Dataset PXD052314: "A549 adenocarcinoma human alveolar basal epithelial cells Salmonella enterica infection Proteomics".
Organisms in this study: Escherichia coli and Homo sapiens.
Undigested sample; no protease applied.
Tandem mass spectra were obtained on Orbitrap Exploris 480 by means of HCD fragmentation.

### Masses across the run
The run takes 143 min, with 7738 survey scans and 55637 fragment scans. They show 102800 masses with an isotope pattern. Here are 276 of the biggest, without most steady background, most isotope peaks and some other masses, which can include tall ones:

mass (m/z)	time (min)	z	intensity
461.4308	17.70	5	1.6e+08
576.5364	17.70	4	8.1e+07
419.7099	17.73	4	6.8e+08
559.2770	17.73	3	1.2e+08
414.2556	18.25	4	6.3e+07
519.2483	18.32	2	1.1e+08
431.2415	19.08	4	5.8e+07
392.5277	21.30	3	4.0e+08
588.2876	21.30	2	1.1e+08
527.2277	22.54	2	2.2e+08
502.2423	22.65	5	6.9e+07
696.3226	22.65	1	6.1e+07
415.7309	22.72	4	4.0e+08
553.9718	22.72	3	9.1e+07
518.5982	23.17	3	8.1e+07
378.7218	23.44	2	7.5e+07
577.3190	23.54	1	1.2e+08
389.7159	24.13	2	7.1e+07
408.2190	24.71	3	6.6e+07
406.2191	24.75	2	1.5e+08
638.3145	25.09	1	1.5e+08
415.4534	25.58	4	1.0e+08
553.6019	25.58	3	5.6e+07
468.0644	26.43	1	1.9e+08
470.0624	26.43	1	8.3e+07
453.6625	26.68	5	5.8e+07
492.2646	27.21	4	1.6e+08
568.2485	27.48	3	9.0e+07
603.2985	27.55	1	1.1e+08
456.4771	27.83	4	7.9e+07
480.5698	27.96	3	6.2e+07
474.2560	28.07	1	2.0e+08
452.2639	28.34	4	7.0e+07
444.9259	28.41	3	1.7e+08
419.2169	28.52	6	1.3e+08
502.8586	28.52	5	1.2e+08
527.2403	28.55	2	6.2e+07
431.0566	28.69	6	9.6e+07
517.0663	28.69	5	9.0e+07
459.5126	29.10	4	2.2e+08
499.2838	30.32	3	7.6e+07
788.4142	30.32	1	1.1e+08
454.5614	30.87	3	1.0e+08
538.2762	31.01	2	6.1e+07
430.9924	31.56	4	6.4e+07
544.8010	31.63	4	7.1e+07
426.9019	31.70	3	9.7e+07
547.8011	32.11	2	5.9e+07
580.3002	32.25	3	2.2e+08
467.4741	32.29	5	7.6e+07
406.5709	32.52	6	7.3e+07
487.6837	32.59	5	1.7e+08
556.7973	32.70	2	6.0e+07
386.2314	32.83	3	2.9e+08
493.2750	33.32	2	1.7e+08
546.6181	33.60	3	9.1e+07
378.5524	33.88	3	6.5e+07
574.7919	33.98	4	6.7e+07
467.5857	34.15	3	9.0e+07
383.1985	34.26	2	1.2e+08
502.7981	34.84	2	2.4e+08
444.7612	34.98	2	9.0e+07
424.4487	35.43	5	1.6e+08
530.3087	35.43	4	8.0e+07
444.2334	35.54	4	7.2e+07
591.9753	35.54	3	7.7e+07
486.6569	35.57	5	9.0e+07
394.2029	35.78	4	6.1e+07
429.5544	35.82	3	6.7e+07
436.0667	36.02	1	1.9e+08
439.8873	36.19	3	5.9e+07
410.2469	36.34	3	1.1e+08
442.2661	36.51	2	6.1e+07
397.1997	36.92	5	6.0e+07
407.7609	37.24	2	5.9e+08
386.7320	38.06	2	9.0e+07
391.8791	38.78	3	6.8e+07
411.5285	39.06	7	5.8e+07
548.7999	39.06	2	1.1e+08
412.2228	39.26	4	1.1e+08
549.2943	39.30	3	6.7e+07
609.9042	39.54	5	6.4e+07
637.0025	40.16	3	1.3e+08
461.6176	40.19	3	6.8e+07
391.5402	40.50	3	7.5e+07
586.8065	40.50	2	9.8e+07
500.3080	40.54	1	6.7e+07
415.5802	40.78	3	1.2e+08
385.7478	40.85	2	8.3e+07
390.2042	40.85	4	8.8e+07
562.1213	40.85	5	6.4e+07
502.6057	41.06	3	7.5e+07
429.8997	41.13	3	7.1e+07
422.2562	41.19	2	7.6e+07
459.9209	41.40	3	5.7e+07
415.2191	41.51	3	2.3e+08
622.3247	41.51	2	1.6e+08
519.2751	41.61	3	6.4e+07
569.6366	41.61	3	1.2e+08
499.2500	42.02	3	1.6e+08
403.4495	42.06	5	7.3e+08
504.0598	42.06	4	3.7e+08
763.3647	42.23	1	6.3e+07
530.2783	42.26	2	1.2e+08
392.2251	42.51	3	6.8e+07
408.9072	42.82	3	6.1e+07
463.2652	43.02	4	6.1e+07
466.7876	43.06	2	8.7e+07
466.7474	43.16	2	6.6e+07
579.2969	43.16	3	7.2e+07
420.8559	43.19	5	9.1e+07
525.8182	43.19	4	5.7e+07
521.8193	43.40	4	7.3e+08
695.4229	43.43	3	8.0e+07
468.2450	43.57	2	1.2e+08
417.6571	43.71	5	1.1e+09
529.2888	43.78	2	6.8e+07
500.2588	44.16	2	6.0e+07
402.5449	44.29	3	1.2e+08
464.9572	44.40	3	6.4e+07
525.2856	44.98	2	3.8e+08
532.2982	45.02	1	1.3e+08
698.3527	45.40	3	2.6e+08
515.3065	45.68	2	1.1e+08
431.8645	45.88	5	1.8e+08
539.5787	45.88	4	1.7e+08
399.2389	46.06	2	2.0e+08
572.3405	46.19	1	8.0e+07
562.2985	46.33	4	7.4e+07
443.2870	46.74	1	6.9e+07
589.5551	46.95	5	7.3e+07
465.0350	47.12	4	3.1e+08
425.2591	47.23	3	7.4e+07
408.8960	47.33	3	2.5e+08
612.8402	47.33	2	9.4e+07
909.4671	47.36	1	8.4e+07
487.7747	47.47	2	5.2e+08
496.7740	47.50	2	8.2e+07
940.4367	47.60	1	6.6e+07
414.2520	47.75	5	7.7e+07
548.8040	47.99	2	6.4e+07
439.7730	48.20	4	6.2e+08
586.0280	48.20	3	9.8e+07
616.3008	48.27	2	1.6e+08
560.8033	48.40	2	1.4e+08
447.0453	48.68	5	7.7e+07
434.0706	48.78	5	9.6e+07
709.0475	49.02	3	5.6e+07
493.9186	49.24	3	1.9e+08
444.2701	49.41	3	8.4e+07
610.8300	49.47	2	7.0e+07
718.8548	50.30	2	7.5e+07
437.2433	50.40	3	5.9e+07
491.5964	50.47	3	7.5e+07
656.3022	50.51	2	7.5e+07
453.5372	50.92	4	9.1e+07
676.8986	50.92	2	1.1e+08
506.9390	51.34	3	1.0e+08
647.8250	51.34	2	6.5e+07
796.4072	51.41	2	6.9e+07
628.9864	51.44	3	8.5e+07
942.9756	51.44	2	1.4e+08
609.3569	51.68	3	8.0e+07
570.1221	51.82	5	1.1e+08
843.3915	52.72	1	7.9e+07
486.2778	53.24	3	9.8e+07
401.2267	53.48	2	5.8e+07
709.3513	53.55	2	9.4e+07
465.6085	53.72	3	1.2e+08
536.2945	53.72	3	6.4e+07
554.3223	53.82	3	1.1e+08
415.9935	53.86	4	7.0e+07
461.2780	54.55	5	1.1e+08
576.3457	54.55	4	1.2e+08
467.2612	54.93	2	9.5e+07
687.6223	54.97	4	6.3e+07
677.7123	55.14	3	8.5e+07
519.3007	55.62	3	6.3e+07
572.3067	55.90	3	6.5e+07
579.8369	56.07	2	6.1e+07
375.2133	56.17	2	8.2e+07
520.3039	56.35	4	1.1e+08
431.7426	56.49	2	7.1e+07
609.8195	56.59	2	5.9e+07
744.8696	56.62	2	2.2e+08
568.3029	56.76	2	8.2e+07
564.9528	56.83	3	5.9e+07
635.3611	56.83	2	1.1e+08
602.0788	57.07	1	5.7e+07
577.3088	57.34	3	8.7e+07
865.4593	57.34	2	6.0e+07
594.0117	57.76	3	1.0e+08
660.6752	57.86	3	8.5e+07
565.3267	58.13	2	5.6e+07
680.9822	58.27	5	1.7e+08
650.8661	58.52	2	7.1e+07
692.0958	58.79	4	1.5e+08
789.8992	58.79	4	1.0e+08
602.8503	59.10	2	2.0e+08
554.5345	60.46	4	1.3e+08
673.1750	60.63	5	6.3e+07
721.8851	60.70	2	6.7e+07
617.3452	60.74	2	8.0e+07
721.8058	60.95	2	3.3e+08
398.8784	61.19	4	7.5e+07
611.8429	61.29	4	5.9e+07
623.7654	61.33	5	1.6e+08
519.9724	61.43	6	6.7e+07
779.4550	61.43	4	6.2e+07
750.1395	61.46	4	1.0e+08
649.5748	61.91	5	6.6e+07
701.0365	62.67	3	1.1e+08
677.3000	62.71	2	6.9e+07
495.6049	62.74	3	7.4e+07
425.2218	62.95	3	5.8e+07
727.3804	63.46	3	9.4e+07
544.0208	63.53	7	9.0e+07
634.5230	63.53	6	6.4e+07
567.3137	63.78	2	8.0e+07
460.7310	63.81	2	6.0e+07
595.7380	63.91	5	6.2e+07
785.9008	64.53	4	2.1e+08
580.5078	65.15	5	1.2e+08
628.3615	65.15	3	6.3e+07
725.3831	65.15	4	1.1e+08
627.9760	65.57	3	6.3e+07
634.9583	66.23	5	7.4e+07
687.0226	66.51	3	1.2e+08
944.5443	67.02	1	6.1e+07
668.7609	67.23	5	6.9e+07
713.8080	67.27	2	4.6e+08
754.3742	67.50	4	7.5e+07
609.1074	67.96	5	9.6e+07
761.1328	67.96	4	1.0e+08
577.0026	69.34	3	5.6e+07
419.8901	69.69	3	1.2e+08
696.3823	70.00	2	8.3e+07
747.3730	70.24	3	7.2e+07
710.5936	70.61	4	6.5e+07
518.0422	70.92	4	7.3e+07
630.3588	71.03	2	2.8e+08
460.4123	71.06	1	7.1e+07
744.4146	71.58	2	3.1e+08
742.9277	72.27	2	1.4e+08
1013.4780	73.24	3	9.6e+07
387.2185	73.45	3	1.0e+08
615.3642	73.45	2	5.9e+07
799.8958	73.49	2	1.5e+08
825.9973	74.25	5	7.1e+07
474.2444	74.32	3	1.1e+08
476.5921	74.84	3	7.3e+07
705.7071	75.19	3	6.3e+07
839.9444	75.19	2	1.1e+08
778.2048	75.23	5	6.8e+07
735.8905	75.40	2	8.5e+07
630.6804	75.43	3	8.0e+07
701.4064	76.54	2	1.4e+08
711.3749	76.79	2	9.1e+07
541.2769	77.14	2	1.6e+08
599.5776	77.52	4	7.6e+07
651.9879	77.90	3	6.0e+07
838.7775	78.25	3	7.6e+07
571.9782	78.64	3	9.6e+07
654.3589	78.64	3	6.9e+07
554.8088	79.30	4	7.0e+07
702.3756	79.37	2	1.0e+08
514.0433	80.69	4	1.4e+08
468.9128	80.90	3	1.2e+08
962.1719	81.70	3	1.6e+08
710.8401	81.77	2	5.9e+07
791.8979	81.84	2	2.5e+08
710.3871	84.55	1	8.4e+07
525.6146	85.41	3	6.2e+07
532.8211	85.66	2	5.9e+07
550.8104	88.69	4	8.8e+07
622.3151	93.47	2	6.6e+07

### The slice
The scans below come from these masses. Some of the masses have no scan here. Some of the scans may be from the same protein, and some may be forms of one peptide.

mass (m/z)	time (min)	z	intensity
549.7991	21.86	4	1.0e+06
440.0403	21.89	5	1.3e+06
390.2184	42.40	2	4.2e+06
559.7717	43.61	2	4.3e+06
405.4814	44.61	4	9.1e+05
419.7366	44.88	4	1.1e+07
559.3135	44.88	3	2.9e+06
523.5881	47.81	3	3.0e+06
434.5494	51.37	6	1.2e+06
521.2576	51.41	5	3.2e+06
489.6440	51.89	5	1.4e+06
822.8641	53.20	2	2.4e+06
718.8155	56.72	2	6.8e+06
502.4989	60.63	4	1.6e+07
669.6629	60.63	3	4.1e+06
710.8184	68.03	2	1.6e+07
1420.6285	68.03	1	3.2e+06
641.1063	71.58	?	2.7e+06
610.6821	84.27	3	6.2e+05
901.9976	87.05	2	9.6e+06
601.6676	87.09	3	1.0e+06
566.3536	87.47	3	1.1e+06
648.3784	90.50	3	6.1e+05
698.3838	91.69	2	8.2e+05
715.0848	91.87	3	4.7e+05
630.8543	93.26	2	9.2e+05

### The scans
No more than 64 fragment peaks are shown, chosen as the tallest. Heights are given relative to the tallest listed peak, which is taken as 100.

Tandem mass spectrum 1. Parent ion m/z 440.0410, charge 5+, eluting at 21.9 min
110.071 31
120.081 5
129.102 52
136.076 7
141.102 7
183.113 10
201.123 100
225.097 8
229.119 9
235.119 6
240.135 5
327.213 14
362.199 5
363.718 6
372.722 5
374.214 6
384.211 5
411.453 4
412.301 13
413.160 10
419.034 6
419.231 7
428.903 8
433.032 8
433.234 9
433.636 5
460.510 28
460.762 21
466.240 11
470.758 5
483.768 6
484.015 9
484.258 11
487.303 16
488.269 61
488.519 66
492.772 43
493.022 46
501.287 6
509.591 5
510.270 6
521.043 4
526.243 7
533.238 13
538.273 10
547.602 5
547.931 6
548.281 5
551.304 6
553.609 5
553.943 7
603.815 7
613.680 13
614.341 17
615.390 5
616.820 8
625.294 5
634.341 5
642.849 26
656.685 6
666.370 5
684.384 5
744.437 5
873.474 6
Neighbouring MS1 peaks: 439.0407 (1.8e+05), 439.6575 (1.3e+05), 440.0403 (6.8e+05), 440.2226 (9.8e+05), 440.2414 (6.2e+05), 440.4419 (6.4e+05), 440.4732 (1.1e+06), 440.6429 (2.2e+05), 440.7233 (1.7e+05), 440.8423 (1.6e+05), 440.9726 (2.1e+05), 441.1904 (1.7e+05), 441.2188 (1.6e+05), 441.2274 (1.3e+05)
Ranking:
- DLEGNRVKGPEKEEKLRQA (confident)
Source protein: Nicotinamide N-methyltransferase (NNMT, P40261)
Peak labels: a2 at 201.12; y8-NH3++ at 492.77; y11++ at 642.85; y10++ at 614.34; y4 at 487.30; y16+++ at 613.68; b2 at 229.12; y11+++ at 428.90; y7 at 873.47; y8++ at 501.29; y3 at 374.21; y17+++ at 656.69; y6-H2O++ at 363.72; y5 at 615.39; y6 at 744.44; y6++ at 372.72; y11-NH3++ at 634.34

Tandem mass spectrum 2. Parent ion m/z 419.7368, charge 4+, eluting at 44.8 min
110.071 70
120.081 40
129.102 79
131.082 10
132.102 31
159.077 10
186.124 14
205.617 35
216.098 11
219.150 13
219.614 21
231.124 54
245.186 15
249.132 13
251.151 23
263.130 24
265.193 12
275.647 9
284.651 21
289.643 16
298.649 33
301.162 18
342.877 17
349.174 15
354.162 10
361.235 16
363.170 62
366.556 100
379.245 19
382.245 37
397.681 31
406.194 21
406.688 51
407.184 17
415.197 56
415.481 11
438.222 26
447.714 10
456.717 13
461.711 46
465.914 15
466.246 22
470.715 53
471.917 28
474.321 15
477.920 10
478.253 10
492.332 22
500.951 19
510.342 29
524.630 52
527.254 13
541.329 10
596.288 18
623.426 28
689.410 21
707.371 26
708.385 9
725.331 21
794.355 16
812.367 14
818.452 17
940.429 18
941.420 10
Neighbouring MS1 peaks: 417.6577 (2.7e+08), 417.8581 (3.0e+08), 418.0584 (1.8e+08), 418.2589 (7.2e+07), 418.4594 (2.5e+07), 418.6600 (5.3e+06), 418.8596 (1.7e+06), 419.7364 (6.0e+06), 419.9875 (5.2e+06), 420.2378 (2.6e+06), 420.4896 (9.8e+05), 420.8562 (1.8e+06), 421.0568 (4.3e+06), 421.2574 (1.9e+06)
Ranking:
- GSRHSAESQILKHLL (confident)
Source protein: Nicotinamide N-methyltransferase (NNMT, P40261)
Peak labels: imm H at 110.07; b7++ at 363.17; b9++ at 470.72; b8++ at 406.69; b9-H2O++ at 461.71; y3 at 382.25; b6++ at 298.65; b8-H2O++ at 397.68; y1 at 132.10; y4 at 510.34; y5 at 623.43; b4 at 438.22; b13-H2O++ at 707.37; b5++ at 263.13; internal HL at 251.15; y4-H2O at 492.33; b7 at 725.33; b4++ at 219.61; internal LKH at 379.25; b9 at 940.43; b3 at 301.16; b6 at 596.29; b6-H2O++ at 289.64; b8-H2O at 794.36; y2 at 245.19; b8 at 812.37; b10++ at 527.25; internal SQ at 216.10; prec-NH3++++ at 415.48; b7-H2O++ at 354.16; internal SA at 159.08; b13+++ M+1 at 478.25; internal SA-CO at 131.08; b13+++ at 477.92

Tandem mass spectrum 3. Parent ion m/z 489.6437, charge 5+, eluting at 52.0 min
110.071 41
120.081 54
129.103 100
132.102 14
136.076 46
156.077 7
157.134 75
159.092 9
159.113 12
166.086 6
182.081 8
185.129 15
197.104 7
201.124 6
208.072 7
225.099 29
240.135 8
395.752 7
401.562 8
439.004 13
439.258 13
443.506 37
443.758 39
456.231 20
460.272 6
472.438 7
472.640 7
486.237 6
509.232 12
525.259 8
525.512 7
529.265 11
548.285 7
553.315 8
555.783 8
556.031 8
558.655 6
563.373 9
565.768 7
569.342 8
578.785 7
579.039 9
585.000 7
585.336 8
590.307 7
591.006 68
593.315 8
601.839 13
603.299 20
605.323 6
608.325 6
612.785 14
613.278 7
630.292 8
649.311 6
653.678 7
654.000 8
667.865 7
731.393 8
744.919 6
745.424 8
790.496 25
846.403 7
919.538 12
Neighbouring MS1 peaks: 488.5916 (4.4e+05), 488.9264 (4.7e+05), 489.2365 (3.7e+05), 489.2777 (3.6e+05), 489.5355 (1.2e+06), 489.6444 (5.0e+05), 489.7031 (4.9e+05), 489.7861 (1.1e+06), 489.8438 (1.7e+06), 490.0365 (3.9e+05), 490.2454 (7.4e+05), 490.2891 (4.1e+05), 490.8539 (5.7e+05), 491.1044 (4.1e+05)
Ranking:
- SHFNPRDYLEKYYKFGSRH (confident)
Source protein: Nicotinamide N-methyltransferase (NNMT, P40261)
Peak labels: imm F at 120.08; imm Y at 136.08; imm H at 110.07; b2 at 225.10; y4 at 456.23; y5 at 603.30; b8++ at 509.23; y8++ at 529.27; y9++ at 593.32; b10++ at 630.29; y6 at 731.39; b9++ at 565.77; y1 at 156.08; internal RDYL at 548.29; y15+++ at 653.68; a2 at 197.10; prec-NH3^5 at 486.24; y10-NH3++ at 649.31

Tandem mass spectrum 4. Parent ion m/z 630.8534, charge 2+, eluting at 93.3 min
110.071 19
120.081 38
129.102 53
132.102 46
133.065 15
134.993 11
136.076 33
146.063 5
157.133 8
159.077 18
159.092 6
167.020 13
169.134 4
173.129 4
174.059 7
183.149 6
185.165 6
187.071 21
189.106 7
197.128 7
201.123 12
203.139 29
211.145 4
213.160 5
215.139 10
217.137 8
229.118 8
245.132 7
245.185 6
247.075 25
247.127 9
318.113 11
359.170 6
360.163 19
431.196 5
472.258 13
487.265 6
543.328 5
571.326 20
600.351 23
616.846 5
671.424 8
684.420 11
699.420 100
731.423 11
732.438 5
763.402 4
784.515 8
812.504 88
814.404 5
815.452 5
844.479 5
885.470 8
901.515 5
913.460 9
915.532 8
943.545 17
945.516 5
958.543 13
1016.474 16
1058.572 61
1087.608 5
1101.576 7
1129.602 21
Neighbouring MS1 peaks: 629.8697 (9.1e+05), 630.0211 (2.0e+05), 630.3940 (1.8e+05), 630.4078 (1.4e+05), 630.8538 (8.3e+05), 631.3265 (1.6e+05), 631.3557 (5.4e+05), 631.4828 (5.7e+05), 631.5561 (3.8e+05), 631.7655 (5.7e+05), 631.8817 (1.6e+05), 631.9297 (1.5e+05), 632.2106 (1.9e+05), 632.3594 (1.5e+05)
Ranking:
- KPGGFLVIMDAL (confident)
Source protein: Nicotinamide N-methyltransferase (NNMT, P40261)
Peak labels: b7 at 699.42; b8 at 812.50; b10 at 1058.57; y1 at 132.10; imm F at 120.08; y2 at 203.14; internal MD at 247.08; b6 at 600.35; internal DA at 187.07; b11 at 1129.60; internal PGGFLV at 571.33; internal DA-CO at 159.08; b9 at 943.55; internal PGGFL at 472.26; internal MDA at 318.11; a7 at 671.42; internal IM-CO at 217.14; internal IM at 245.13; internal LV-CO at 185.17; b5 at 487.27; internal PGGF at 359.17; y4-H2O at 431.20; internal LV at 213.16

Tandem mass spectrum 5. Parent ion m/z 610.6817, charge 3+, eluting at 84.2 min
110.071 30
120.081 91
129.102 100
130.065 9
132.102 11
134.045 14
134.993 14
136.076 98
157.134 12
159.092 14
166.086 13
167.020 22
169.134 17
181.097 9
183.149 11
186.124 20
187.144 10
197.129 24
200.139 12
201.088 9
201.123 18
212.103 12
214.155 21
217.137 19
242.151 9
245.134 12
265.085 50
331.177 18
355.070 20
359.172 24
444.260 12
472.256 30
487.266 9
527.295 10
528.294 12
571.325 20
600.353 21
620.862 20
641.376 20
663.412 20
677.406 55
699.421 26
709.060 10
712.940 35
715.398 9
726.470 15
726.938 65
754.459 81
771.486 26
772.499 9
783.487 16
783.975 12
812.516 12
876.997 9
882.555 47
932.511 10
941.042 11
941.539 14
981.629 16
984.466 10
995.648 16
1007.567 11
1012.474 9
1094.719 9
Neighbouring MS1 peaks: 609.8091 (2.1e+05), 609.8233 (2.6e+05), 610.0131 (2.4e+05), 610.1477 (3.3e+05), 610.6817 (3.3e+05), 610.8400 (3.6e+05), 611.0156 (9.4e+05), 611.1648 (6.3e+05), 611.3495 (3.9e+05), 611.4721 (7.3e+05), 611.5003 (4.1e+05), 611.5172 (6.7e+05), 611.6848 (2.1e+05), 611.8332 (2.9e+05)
Ranking:
- RNLGSLLKPGGFLVIMD (confident)
Source protein: Nicotinamide N-methyltransferase (NNMT, P40261)
Peak labels: imm F at 120.08; b7 at 754.46; b14++ at 726.94; b13++ at 677.41; y2 at 265.09; b8 at 882.56; internal PGGFL at 472.26; internal PGGF at 359.17; internal PGGFLV at 571.33; b6 at 641.38; b12++ at 620.86; b15++ at 783.49; y1 at 134.05; internal PGG at 212.10; b5 at 528.29; y14-NH3++ at 715.40

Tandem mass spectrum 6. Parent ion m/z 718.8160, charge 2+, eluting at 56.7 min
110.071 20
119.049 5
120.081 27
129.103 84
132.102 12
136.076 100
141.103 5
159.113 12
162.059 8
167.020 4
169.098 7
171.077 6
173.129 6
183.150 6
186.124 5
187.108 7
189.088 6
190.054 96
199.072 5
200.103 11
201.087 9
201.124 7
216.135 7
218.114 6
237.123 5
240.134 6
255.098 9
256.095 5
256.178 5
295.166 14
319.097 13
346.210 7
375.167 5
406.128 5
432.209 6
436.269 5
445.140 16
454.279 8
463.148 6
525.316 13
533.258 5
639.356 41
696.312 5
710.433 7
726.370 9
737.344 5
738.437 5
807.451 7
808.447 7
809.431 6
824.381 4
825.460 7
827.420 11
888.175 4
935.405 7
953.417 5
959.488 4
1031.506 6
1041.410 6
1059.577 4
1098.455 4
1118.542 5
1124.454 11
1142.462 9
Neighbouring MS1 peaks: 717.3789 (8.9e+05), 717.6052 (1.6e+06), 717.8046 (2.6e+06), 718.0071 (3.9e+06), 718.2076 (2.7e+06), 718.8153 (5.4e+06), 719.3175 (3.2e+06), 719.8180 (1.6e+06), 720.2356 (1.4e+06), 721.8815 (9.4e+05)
Ranking:
- (ac)-M(ox)ESGFTSKDTYL (confident)
Source protein: Nicotinamide N-methyltransferase (NNMT, P40261)
Peak labels: imm Y at 136.08; b1 at 190.05; imm F at 120.08; b4-H2O at 445.14; y2 at 295.17; b2 at 319.10; y1 at 132.10; y7 at 827.42; b10-H2O at 1124.45; b10 at 1142.46; y6 at 726.37; b2-CH4SO at 255.10; a1 at 162.06; internal SK at 216.14; b9 at 1041.41; internal TS-H2O at 171.08; b4 at 463.15; internal TS at 189.09; y9 at 1031.51; internal TSKD at 432.21; b3 at 406.13; y10 at 1118.54

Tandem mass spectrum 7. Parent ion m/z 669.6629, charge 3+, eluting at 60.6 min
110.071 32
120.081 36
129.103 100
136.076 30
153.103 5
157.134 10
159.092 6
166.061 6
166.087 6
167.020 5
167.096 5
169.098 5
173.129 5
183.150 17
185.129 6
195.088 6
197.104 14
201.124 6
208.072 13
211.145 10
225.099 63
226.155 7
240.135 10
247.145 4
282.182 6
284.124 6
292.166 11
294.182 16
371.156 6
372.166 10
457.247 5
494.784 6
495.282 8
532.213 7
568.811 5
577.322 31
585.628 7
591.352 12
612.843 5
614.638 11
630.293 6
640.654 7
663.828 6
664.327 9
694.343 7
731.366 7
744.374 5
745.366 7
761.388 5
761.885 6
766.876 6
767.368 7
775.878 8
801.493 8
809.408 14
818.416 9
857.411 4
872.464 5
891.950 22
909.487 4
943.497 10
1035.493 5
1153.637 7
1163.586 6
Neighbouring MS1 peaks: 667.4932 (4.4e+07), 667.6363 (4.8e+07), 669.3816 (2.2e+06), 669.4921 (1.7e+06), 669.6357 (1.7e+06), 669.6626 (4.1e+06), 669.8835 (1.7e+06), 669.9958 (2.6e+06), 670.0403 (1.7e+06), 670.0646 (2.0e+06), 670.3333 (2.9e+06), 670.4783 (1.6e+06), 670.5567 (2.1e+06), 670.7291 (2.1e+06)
Against scan 3, the neutral mass is about 437.22 Da lighter. Shared peaks include that scan's b2 and b10++. Shifted by that mass: scan 3's y5 to 166.09 (y1 here), y6 to 294.18 (y2 here).
Ranking:
- SHFNPRDYLEKYYKF (confident)
Source protein: Nicotinamide N-methyltransferase (NNMT, P40261)
Peak labels: b2 at 225.10; imm F at 120.08; imm H at 110.07; imm Y at 136.08; y13++ at 891.95; y2 at 294.18; a2 at 197.10; y12-H2O++ at 809.41; internal KY at 292.17; b3 at 372.17; y12++ at 818.42; b12++ at 775.88; b11++ at 694.34; b12-NH3++ at 767.37; y14+++ at 640.65; y5-NH3 at 731.37; b10++ at 630.29; b12-H2O++ at 766.88; y1 at 166.09; y11++ M+1 at 761.89; y11++ at 761.39; y3 at 457.25; b13++ at 857.41
Likely also present: LAPLAKVIHDNF [z=2] - b2 at 185.13; b3 at 282.18; y4 at 532.21; y6 at 744.37; y7 at 872.46; y8 at 943.50; y10 at 1153.64

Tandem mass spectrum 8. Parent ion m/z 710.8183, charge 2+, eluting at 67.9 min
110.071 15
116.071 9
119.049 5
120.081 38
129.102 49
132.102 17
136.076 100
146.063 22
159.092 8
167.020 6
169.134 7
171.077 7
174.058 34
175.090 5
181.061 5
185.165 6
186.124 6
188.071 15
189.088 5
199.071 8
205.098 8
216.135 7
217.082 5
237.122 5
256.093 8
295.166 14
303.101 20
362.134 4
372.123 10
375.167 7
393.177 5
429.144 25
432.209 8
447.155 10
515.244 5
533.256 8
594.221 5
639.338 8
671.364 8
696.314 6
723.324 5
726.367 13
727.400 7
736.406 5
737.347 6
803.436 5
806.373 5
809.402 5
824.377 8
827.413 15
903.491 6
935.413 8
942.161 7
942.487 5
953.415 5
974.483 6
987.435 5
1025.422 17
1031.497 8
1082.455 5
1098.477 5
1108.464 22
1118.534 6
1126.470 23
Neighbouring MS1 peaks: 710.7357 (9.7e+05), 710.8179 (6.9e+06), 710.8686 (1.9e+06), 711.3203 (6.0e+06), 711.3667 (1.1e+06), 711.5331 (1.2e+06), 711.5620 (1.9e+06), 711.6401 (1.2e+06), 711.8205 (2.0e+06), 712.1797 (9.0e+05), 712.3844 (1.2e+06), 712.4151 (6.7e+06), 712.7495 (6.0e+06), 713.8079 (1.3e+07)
Against scan 6, this peptide measures about 16.00 Da lighter. The peaks in common include scan 6's y1, y2, y6, y7, y9 and y10. Shifted by that mass: that scan's b1 to 174.06, b2 to 303.10, b4 to 447.16, b9 to 1025.42, b10 to 1126.47.
Ranking:
- (ac)-MESGFTSKDTYL (confident)
Source protein: Nicotinamide N-methyltransferase (NNMT, P40261)
Peak labels: imm Y at 136.08; imm F at 120.08; b1 at 174.06; b4-H2O at 429.14; b10 at 1126.47; a1 at 146.06; b10-H2O at 1108.46; b2 at 303.10; y1 at 132.10; b9 at 1025.42; y7 at 827.41; y2 at 295.17; y6 at 726.37; b3-H2O at 372.12; b4 at 447.16; y5 at 639.34; internal TSKD at 432.21; y9 at 1031.50; internal ES-H2O at 199.07; internal GF at 205.10; internal SK at 216.14; internal TS-H2O at 171.08; y10 at 1118.53; y8 at 974.48; b5 at 594.22; y7-H2O at 809.40; internal SGFT at 393.18; internal TS at 189.09; a10 at 1098.48; internal ES at 217.08; a3 at 362.13

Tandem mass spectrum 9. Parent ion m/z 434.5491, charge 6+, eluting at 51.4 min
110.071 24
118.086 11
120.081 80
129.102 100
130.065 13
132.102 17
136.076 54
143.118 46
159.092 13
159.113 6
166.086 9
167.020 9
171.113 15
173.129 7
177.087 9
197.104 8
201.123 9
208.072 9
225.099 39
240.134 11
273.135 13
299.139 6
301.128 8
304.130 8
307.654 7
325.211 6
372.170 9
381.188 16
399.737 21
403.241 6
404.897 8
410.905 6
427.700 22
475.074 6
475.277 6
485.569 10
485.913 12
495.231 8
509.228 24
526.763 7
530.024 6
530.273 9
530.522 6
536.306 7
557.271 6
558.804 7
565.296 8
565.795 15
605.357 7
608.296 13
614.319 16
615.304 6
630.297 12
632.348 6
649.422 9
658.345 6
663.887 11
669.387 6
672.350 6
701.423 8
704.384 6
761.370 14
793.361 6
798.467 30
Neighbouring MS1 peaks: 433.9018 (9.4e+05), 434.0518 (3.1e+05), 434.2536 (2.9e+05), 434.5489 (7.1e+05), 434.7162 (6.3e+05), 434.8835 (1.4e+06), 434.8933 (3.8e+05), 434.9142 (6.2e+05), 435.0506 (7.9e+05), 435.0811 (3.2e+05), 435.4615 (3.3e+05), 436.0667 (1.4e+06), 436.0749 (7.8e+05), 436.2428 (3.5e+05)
Compared with scan 3, the neutral mass is about 158.07 Da heavier. Recurring here: scan 3's b2, b8++ and b10++. Shifted by that mass, divided by the ion's charge: that scan's y5 to 761.37 (y7 here), y8++ to 608.30 (y10++ here), y9++ to 672.35 (y11++ here).
Ranking:
- SHFNPRDYLEKYYKFGSRHSA (confident)
Source protein: Nicotinamide N-methyltransferase (NNMT, P40261)
Peak labels: imm F at 120.08; imm Y at 136.08; b2 at 225.10; imm H at 110.07; b8++ at 509.23; b7++ at 427.70; y7++ at 381.19; y7 at 761.37; y10++ at 608.30; b10++ at 630.30; b3 at 372.17; y2 at 177.09; a2 at 197.10; y6++ at 307.65; y9++ at 526.76; y11++ at 672.35; y6-NH3++ at 299.14; y5 at 557.27

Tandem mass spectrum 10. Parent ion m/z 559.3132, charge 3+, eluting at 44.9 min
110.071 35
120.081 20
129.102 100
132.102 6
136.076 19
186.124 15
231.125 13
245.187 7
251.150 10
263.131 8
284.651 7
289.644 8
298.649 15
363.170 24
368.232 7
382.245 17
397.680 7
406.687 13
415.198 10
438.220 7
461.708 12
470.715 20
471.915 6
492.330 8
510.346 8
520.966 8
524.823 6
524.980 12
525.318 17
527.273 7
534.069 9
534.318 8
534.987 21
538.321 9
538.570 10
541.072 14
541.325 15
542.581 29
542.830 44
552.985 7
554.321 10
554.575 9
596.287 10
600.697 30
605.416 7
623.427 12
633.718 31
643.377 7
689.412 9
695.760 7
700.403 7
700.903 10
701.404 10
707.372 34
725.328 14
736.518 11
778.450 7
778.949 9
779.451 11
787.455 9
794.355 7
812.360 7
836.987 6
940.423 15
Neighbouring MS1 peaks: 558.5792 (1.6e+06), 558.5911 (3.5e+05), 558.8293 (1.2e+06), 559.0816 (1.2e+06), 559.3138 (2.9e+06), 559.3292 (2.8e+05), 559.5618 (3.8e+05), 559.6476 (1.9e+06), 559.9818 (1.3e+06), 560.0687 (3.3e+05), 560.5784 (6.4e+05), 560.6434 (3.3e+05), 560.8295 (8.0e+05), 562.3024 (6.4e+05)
The same neutral mass as scan 2, in a different charge state and at about the same time. The peaks in common include scan 2's b8++, b9, b9++, y1, y2, y3, y4 and y5.
Ranking:
- GSRHSAESQILKHLL (confident)
Source protein: Nicotinamide N-methyltransferase (NNMT, P40261)
Peak labels: imm H at 110.07; b13-H2O++ at 707.37; b7++ at 363.17; b9++ at 470.72; y3 at 382.25; b6++ at 298.65; b9 at 940.42; b7 at 725.33; b8++ at 406.69; b9-H2O++ at 461.71; y5 at 623.43; y6 at 736.52; b6 at 596.29; y4-H2O at 492.33; y4 at 510.35; b5++ at 263.13; b6-H2O++ at 289.64; b8-H2O++ at 397.68; b8-H2O at 794.36; b8 at 812.36; y2 at 245.19; b4 at 438.22; y1 at 132.10

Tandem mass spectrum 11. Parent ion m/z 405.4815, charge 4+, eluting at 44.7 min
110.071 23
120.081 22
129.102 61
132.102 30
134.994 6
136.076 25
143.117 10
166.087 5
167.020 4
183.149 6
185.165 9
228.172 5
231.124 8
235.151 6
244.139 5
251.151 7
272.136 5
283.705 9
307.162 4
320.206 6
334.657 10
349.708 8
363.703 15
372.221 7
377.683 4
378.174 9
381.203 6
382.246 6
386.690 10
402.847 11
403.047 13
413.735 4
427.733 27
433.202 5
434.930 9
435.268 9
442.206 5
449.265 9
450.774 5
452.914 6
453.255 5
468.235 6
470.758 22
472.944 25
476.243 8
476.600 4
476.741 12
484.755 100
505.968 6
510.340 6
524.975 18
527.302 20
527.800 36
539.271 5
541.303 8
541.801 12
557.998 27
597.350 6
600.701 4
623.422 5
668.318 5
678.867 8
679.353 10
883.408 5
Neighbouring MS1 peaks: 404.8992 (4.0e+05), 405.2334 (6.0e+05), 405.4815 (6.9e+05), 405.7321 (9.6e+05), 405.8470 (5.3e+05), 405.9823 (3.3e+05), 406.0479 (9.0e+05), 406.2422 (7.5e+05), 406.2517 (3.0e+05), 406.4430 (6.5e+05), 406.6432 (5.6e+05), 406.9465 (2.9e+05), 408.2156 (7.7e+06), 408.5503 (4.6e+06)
Compared with scan 10, the neutral mass is about 57.02 Da lighter. The peaks in common include scan 10's y1, y3, y4 and y5. Moved by the same mass, divided by the ion's charge: scan 10's b4 to 381.20 (b3 here), b6 to 539.27 (b5 here), b7 to 668.32 (b6 here), b7++ to 334.66 (b6++ here), b8++ to 378.17 (b7++ here).
Ranking:
- SRHSAESQILKHLL (confident)
Source protein: Nicotinamide N-methyltransferase (NNMT, P40261)
Peak labels: y1 at 132.10; imm H at 110.07; b6++ at 334.66; b12-NH3++ at 679.35; b7++ at 378.17; b12-H2O++ at 678.87; b3 at 381.20; y4 at 510.34; y3 at 382.25; b4 at 468.24; b8++ at 442.21; b8 at 883.41; y5 at 623.42; b6 at 668.32; b2 at 244.14; b8-H2O++ at 433.20; b5 at 539.27

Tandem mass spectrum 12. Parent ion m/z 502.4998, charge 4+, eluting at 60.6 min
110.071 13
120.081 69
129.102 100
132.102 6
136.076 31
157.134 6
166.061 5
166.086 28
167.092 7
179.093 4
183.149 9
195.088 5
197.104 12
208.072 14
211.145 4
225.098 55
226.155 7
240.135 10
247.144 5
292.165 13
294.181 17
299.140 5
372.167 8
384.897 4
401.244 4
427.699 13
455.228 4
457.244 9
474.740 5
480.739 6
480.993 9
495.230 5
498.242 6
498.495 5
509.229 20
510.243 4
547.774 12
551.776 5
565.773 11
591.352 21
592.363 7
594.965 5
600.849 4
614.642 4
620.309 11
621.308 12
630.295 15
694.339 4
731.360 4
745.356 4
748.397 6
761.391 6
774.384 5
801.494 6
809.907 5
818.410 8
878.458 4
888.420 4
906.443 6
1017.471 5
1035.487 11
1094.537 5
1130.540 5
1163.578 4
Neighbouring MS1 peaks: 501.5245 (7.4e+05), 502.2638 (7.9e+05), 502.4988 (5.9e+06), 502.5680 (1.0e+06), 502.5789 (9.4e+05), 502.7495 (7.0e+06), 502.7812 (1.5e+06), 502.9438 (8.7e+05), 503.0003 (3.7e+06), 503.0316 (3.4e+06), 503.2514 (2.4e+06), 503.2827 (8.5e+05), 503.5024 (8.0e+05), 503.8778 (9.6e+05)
The same neutral mass as scan 7, in a different charge state and at about the same time. Recurring here: that scan's b3, b10++, b11++, y1, y2, y3, y11++ and y12++.
Ranking:
- SHFNPRDYLEKYYKF (confident)
Source protein: Nicotinamide N-methyltransferase (NNMT, P40261)
Peak labels: imm F at 120.08; b2 at 225.10; imm Y at 136.08; y1 at 166.09; b8++ at 509.23; y2 at 294.18; b10++ at 630.30; imm H at 110.07; internal KY at 292.17; b7++ at 427.70; a2 at 197.10; b9++ at 565.77; y4 at 620.31; y3 at 457.24; y14++++ M+1 at 480.99; b3 at 372.17; y12++ at 818.41; y5 at 748.40; y14++++ at 480.74; prec-NH3++++ at 498.24; y11++ at 761.39; y12-NH3++ at 809.91; y13+++ at 594.97; prec-NH3++++ M+1 at 498.50; b9 at 1130.54; b11++ at 694.34; b14+++ at 614.64; internal KYY at 455.23

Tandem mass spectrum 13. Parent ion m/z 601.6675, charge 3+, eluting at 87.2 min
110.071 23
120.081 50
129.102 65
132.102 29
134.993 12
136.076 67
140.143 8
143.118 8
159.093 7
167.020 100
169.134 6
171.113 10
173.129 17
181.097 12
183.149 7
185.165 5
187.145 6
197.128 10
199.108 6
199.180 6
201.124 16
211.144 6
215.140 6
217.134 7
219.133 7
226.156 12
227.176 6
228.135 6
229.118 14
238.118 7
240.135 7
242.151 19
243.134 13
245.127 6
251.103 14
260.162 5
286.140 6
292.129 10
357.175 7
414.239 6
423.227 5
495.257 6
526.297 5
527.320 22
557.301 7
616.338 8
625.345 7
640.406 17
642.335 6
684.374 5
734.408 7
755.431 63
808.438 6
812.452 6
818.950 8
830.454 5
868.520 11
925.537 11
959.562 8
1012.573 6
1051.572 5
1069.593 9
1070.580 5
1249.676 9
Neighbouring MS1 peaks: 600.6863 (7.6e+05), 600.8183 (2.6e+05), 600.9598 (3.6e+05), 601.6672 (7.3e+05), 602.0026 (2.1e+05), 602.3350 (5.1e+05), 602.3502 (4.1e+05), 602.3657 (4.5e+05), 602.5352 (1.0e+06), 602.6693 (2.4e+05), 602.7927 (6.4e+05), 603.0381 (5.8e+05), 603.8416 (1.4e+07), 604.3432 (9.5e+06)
Ranking:
- KGDLLIDIGSGPTIYQL (confident)
Source protein: Nicotinamide N-methyltransferase (NNMT, P40261)
Peak labels: imm Y at 136.08; b7 at 755.43; y1 at 132.10; b5 at 527.32; y2-H2O at 242.15; b6 at 640.41; y2-NH3 at 243.13; b8 at 868.52; b9 at 925.54; b11 at 1069.59; b13-H2O at 1249.68; b13-H2O++ at 625.35; y6 at 734.41; b4 at 414.24; b10 at 1012.57; internal GDL at 286.14; b4-NH3++ at 199.11; y2 at 260.16; y3 at 423.23; b11-H2O at 1051.57; b11-H2O++ at 526.30

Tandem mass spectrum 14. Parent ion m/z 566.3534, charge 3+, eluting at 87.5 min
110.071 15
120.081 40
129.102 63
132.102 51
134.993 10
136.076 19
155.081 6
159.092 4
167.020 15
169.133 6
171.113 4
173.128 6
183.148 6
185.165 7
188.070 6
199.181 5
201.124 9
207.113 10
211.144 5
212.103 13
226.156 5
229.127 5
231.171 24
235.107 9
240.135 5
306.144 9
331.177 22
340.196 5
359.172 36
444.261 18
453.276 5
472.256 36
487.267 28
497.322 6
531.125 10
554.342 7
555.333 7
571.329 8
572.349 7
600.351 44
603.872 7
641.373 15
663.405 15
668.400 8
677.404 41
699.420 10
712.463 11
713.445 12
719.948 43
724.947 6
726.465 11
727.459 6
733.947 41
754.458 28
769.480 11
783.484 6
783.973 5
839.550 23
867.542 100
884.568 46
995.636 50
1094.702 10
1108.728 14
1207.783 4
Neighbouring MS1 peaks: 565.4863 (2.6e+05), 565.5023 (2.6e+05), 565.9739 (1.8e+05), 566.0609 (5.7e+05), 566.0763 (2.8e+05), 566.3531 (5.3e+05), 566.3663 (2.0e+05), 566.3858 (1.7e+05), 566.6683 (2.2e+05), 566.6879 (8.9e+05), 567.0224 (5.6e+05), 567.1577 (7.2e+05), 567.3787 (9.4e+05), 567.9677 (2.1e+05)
Ranking:
- LRNLGSLLKPGGFLVI (confident)
Source protein: Nicotinamide N-methyltransferase (NNMT, P40261)
Peak labels: b8 at 867.54; y1 at 132.10; b9 at 995.64; b14++ at 733.95; b13++ at 677.40; imm F at 120.08; internal PGGF at 359.17; internal PGGFL at 472.26; b7 at 754.46; y2 at 231.17; a8 at 839.55; b6 at 641.37; internal PGG at 212.10; a7 at 726.47; b13-H2O++ at 668.40; internal PGGFLV at 571.33; b5 at 554.34; b12++ at 603.87; b15++ at 783.48; b14-H2O++ at 724.95; b4 at 497.32; internal KPGG at 340.20; y15-NH3++ at 783.97

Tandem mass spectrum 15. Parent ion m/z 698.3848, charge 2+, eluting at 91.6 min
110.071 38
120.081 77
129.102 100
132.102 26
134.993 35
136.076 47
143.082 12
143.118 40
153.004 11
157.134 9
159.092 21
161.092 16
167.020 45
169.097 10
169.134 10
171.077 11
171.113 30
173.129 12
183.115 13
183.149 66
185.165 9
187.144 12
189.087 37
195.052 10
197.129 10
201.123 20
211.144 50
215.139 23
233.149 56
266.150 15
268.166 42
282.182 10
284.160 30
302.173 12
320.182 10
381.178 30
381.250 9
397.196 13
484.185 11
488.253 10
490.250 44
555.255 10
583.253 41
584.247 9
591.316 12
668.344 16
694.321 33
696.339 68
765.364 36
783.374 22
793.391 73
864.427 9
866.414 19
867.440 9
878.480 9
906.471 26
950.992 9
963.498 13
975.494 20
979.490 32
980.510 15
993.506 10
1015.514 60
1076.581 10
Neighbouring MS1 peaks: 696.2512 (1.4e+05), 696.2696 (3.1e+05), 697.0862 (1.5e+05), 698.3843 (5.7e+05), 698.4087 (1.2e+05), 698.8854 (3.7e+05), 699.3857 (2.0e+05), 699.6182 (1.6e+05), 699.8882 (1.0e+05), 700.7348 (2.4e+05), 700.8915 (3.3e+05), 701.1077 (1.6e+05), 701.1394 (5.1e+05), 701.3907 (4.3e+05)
Ranking:
- AVPLPPADCVLSTL (probable)
Source protein: Nicotinamide N-methyltransferase (NNMT, P40261)
Peak labels: y10 at 1015.51; y2 at 233.15; b3 at 268.17; internal PPADCV at 583.25; a2 at 143.12; b2 at 171.11; internal PPAD at 381.18; y1 at 132.10; y2-H2O at 215.14; internal PPA at 266.15; b10 at 963.50; y3-H2O at 302.17; internal PLPPAD at 591.32; internal PPADC at 484.19; y3 at 320.18; b11 at 1076.58; b9 at 864.43; b4 at 381.25

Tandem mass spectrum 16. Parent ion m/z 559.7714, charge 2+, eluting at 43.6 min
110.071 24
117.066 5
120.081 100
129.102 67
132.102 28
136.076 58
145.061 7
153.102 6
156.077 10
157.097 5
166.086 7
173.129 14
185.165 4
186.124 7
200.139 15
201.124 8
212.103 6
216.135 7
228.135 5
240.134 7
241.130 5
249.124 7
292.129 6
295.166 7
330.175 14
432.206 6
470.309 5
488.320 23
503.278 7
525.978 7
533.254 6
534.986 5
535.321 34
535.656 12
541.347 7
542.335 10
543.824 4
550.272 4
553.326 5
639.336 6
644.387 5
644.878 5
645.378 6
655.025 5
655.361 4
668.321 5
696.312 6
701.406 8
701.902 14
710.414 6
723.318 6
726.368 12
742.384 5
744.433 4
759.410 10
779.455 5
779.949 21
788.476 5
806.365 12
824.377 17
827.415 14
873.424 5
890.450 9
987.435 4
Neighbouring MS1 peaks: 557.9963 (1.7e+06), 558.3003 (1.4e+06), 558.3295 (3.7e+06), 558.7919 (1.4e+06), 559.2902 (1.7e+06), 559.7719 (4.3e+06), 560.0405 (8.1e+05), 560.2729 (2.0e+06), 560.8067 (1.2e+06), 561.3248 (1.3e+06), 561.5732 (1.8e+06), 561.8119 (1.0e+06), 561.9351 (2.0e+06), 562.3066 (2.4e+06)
Relative to scan 8, the neutral mass is about 302.09 Da lighter. Shared peaks include that scan's y1, y2, y5, y6 and y7. Shifted by that mass: that scan's b4 to 145.06 (b2 here), b5 to 292.13 (b3 here), b10 to 824.38 (b8 here).
Ranking:
- SGFTSKDTYL (confident)
Source protein: Nicotinamide N-methyltransferase (NNMT, P40261)
Peak labels: imm F at 120.08; imm Y at 136.08; y1 at 132.10; b8 at 824.38; y7 at 827.42; y6 at 726.37; b8-H2O at 806.37; b2 at 145.06; y2 at 295.17; internal TSKD at 432.21; b3 at 292.13; y5 at 639.34; a2 at 117.07; b9 at 987.44

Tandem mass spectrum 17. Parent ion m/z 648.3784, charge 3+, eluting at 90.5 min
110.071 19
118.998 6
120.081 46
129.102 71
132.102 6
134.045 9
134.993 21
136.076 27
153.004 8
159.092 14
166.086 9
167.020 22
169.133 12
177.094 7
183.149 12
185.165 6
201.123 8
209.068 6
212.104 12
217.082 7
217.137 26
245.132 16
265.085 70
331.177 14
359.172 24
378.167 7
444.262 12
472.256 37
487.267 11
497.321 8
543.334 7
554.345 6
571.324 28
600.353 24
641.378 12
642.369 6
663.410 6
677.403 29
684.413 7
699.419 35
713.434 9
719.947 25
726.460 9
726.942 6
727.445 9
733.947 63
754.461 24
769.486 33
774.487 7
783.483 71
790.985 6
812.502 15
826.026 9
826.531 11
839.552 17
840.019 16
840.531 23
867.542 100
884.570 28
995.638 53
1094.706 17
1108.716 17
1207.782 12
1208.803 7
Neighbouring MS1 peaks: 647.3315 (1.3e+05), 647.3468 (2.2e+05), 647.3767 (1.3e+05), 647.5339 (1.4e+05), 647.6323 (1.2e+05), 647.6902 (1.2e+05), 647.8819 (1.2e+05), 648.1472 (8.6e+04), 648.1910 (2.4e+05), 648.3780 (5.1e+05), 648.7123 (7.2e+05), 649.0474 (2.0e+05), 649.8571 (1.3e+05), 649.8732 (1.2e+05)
Against scan 5, the neutral mass is about 113.09 Da heavier. The peaks in common include that scan's y1 and y2. Shifted by that mass, divided by the ion's charge: that scan's b5 to 641.38 (b6 here), b6 to 754.46 (b7 here), b7 to 867.54 (b8 here), b8 to 995.64 (b9 here), b12++ to 677.40 (b13++ here).
Ranking:
- LRNLGSLLKPGGFLVIMD (confident)
Source protein: Nicotinamide N-methyltransferase (NNMT, P40261)
Peak labels: b8 at 867.54; b15++ at 783.48; y2 at 265.09; b14++ at 733.95; b9 at 995.64; imm F at 120.08; internal PGGFL at 472.26; b13++ at 677.40; internal PGGFLV at 571.32; internal IM-CO at 217.14; b7 at 754.46; internal PGGF at 359.17; a8 at 839.55; internal IM at 245.13; b16++ at 840.02; b6 at 641.38; internal PGG at 212.10; a7 at 726.46; y1 at 134.05; b4 at 497.32; internal SL at 201.12; y3 at 378.17; b5 at 554.35; prec-H2O+++ at 642.37

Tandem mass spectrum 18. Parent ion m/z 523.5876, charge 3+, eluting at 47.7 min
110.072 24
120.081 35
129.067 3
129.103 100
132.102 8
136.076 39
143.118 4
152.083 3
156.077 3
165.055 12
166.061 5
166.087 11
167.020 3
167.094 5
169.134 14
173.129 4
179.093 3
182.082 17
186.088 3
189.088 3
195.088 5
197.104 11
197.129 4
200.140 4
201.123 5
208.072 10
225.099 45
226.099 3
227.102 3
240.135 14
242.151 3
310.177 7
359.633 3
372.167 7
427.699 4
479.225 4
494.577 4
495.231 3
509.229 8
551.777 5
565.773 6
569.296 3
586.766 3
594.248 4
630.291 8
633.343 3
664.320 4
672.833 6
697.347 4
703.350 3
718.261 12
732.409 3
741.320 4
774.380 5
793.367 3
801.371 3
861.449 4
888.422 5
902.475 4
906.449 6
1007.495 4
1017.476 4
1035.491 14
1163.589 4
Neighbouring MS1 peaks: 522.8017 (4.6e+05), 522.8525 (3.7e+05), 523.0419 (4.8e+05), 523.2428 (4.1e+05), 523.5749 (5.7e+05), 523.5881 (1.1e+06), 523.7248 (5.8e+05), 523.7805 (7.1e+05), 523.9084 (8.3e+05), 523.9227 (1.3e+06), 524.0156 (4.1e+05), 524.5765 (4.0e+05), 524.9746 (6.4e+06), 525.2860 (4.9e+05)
Relative to scan 7, the neutral mass is about 438.23 Da lighter. Shared peaks include that scan's b2, b3 and b10++. Moved by the same mass, divided by the ion's charge: scan 7's y13++ to 672.83 (y10++ here), y14+++ to 494.58 (y11+++ here).
Ranking:
- SHFNPRDYLEKY (confident)
Source protein: Nicotinamide N-methyltransferase (NNMT, P40261)
Peak labels: b2 at 225.10; imm Y at 136.08; imm F at 120.08; imm H at 110.07; y1 at 182.08; a2 at 197.10; b10++ at 630.29; b8++ at 509.23; y2 at 310.18; b3 at 372.17; b9++ at 565.77; y10++ at 672.83; internal PRDYLE at 774.38; y11+++ at 494.58; y5-H2O at 697.35; b7++ at 427.70; y10-NH3++ at 664.32

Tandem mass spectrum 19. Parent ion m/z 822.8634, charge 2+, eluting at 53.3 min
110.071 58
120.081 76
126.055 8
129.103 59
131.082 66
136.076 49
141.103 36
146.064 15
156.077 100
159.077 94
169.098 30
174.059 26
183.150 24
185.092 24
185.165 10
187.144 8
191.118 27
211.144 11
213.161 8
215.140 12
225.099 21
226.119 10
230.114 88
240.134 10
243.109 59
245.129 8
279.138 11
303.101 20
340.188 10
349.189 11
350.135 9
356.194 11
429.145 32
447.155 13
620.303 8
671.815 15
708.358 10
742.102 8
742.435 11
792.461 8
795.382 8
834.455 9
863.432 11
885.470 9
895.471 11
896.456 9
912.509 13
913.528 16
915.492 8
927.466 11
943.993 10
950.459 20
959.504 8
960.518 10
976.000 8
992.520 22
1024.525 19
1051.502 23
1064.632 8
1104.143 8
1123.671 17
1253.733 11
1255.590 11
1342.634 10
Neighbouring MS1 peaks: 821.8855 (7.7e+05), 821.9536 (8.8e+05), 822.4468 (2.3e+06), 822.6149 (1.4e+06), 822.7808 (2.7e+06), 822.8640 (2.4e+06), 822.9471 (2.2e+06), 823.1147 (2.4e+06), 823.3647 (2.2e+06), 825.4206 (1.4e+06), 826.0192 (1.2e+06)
Compared with scan 8, this peptide measures about 224.09 Da heavier. Recurring here: scan 8's b1, b2 and b4. Moved by the same mass: scan 8's y1 to 356.19 (y3 here), y5 to 863.43 (y7 here), y6 to 950.46 (y8 here), y7 to 1051.50 (y9 here), y9 to 1255.59 (y11 here).
Ranking:
- (ac)-MESGFTSKDTYLSH (confident)
Source protein: Nicotinamide N-methyltransferase (NNMT, P40261)
Peak labels: y1 at 156.08; imm F at 120.08; y2 at 243.11; imm H at 110.07; imm Y at 136.08; b4-H2O at 429.15; b1 at 174.06; y9 at 1051.50; y2-H2O at 225.10; b2 at 303.10; y8 at 950.46; a1 at 146.06; y12++ at 671.82; b4 at 447.16; y3 at 356.19; y7 at 863.43; y11 at 1255.59; y12 at 1342.63; y5 at 620.30

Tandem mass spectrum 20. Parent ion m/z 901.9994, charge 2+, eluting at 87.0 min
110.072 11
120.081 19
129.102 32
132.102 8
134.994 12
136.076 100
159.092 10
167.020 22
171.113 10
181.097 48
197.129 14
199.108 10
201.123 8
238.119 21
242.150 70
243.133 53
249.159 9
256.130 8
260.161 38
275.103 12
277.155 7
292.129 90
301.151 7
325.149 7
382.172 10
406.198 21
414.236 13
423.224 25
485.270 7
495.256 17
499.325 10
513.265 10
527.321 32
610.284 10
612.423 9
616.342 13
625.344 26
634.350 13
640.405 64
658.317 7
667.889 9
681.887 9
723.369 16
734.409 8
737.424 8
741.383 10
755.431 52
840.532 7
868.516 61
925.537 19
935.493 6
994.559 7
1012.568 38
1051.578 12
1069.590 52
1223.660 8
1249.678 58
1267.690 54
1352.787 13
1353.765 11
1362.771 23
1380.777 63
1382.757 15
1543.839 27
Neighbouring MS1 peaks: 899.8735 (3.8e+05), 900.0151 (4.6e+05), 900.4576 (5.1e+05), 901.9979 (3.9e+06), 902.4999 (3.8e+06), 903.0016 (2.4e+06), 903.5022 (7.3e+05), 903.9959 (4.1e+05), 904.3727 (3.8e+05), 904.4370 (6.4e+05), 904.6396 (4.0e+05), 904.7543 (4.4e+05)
The same neutral mass as scan 13, in a different charge state and at about the same time. The peaks in common include that scan's b8, b9, b10, b11, y1, y2, y3 and y6.
Ranking:
- KGDLLIDIGSGPTIYQL (confident)
Source protein: Nicotinamide N-methyltransferase (NNMT, P40261)
Peak labels: imm Y at 136.08; internal YQ at 292.13; y2-H2O at 242.15; b6 at 640.41; b14 at 1380.78; b8 at 868.52; b13-H2O at 1249.68; b13 at 1267.69; y2-NH3 at 243.13; b7 at 755.43; b11 at 1069.59; internal PT-H2O at 181.10; b10 at 1012.57; y2 at 260.16; b5 at 527.32; b15 at 1543.84; b13-H2O++ at 625.34; y3 at 423.22; b14-H2O at 1362.77; y3-NH3 at 406.20; internal GPT-H2O at 238.12; b9 at 925.54; b4 at 414.24; a14 at 1352.79; b13++ at 634.35; b11-H2O at 1051.58; internal IG at 171.11; internal PT at 199.11; a5 at 499.33; internal IY-CO at 249.16; b14-H2O++ at 681.89; b7-H2O at 737.42; internal GPT at 256.13; y1 at 132.10; y6 at 734.41; b3 at 301.15; internal IY at 277.16; b10-H2O at 994.56; y9 at 935.49

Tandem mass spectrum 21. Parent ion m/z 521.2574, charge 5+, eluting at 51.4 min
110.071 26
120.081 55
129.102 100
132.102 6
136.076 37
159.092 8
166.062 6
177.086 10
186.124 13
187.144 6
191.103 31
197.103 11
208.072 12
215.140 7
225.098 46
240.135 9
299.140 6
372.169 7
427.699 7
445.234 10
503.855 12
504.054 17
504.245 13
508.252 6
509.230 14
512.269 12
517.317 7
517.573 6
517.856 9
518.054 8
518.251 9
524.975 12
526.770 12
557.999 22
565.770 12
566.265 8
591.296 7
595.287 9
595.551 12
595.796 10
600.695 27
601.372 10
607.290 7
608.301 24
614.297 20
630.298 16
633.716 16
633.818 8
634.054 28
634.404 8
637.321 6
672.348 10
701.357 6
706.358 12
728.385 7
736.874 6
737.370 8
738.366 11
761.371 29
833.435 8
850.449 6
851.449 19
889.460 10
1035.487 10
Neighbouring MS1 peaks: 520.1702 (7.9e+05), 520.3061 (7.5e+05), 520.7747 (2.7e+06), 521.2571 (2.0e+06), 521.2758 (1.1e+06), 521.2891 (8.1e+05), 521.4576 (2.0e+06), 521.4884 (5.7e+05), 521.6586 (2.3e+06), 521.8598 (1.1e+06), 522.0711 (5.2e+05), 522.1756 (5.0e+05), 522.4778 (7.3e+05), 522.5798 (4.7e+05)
Same neutral mass as scan 9, in a different charge state and at about the same time. The peaks in common include scan 9's b7++, b8++, b10++, y2, y7, y9++, y10++ and y11++.
Ranking:
- SHFNPRDYLEKYYKFGSRHSA (confident)
Source protein: Nicotinamide N-methyltransferase (NNMT, P40261)
Peak labels: imm F at 120.08; b2 at 225.10; imm Y at 136.08; y7 at 761.37; imm H at 110.07; y10++ at 608.30; y6 at 614.30; y20^5 M+1 at 504.05; b10++ at 630.30; b8++ at 509.23; y9++ at 526.77; y20^5 at 503.86; y17+++ at 706.36; b9++ at 565.77; a2 at 197.10; y9-NH3 at 1035.49; y2 at 177.09; y11++ at 672.35; y8 at 889.46; y8++ at 445.23; prec-NH3^5 at 517.86; y9-NH3++ at 518.25; y12++ M+1 at 737.37; prec-NH3^5 M+1 at 518.05; b3 at 372.17; b7++ at 427.70; y12++ at 736.87; y6-NH3++ at 299.14

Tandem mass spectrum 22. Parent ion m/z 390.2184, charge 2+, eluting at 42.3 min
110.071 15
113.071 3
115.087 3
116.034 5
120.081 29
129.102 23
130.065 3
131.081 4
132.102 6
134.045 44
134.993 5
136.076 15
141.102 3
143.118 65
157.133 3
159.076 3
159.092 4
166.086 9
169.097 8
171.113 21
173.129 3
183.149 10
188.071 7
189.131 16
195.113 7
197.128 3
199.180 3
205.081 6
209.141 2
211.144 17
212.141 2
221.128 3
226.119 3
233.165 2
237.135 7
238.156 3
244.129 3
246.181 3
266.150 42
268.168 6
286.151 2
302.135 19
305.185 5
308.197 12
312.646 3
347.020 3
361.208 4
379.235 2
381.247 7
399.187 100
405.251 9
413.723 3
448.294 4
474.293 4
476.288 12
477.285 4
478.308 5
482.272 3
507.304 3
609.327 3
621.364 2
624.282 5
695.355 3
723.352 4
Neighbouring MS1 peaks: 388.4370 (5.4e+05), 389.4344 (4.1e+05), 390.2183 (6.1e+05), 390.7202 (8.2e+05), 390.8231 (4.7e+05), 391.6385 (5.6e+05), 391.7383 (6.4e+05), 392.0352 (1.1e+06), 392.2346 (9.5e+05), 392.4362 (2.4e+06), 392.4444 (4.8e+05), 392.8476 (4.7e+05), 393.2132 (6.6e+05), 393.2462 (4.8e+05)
Against scan 15, this peptide measures about 616.33 Da lighter. Recurring here: scan 15's b2, b3 and b4. Shifted by that mass: that scan's y10 to 399.19 (y4 here).
Ranking:
- AVPLPPAD (confident)
Source protein: Nicotinamide N-methyltransferase (NNMT, P40261)
Peak labels: y4 at 399.19; a2 at 143.12; y1 at 134.05; internal PPA at 266.15; b2 at 171.11; y3 at 302.14; internal PL at 211.14; internal PLP at 308.20; internal PLPPA at 476.29; internal PL-CO at 183.15; internal PLPP at 405.25; internal PA at 169.10; internal PP at 195.11; b4 at 381.25; b3 at 268.17; y2 at 205.08; y1-H2O at 116.03; b5 at 478.31; y6 at 609.33; internal VP at 197.13; internal PA-CO at 141.10; internal LPPA at 379.24

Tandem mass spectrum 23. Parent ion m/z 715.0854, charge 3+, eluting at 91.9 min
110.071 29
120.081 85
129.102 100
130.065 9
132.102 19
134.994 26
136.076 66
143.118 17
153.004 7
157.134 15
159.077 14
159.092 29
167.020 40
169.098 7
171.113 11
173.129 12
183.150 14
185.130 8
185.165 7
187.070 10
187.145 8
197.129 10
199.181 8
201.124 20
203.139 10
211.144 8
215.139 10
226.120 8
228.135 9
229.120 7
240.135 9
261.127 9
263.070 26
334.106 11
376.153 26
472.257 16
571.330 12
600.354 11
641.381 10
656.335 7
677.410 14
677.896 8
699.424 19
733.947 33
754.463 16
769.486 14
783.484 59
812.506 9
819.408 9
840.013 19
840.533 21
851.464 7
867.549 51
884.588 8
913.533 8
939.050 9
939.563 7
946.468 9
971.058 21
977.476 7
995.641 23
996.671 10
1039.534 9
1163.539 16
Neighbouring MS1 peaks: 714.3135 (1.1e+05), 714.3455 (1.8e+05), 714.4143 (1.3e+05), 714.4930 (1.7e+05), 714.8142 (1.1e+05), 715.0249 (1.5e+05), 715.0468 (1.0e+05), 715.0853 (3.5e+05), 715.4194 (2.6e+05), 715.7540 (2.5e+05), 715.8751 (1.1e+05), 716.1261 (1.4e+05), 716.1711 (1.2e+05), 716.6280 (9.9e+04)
Relative to scan 17, this peptide measures about 200.12 Da heavier. Recurring here: that scan's b6, b7, b8, b9, b13++, b14++, b15++ and b16++.
Ranking:
- LRNLGSLLKPGGFLVIM(ox)DAL (probable)
Source protein: Nicotinamide N-methyltransferase (NNMT, P40261)
Peak labels: imm F at 120.08; b15++ at 783.48; b8 at 867.55; b14++ at 733.95; internal IM(ox)D at 376.15; b9 at 995.64; b18++ at 971.06; y1 at 132.10; b16++ at 840.01; b7 at 754.46; internal PGGFL at 472.26; b13++ at 677.41; internal PGGFLV at 571.33; internal M(ox)DA at 334.11; y2 at 203.14; b6 at 641.38; b17++ at 913.53; y2-H2O at 185.13

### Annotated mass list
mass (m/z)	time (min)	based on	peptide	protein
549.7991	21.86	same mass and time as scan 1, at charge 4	DLEGNRVKGPEKEEKLRQA	NNMT
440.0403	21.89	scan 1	DLEGNRVKGPEKEEKLRQA	NNMT
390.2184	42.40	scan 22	AVPLPPAD	NNMT
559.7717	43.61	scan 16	SGFTSKDTYL	NNMT
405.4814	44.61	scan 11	SRHSAESQILKHLL	NNMT
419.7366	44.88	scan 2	GSRHSAESQILKHLL	NNMT
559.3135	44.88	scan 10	GSRHSAESQILKHLL	NNMT
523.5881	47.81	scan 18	SHFNPRDYLEKY	NNMT
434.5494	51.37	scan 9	SHFNPRDYLEKYYKFGSRHSA	NNMT
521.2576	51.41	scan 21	SHFNPRDYLEKYYKFGSRHSA	NNMT
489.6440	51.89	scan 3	SHFNPRDYLEKYYKFGSRH	NNMT
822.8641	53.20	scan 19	(ac)-MESGFTSKDTYLSH	NNMT
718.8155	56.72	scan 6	(ac)-M(ox)ESGFTSKDTYL	NNMT
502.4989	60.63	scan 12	SHFNPRDYLEKYYKF	NNMT
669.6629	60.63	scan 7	SHFNPRDYLEKYYKF	NNMT
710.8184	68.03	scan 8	(ac)-MESGFTSKDTYL	NNMT
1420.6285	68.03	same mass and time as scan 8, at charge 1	(ac)-MESGFTSKDTYL	NNMT
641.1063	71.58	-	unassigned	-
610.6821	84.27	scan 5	RNLGSLLKPGGFLVIMD	NNMT
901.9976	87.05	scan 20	KGDLLIDIGSGPTIYQL	NNMT
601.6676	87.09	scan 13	KGDLLIDIGSGPTIYQL	NNMT
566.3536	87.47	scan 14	LRNLGSLLKPGGFLVI	NNMT
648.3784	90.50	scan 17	LRNLGSLLKPGGFLVIMD	NNMT
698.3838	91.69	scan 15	AVPLPPADCVLSTL	NNMT
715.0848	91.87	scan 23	LRNLGSLLKPGGFLVIM(ox)DAL	NNMT
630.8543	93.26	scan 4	KPGGFLVIMDAL	NNMT

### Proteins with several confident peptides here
- Scans 1, 2, 3, 4, 5, 6, 7, 8, 9, 10, 11, 12, 13, 14, 15, 16, 17, 18, 19, 20, 21, 22 and 23: 18 peptides of Nicotinamide N-methyltransferase (NNMT, P40261). These scans cover residues 1-42, 55-71, 116-134, 151-164 and 180-199 of its 264 residues.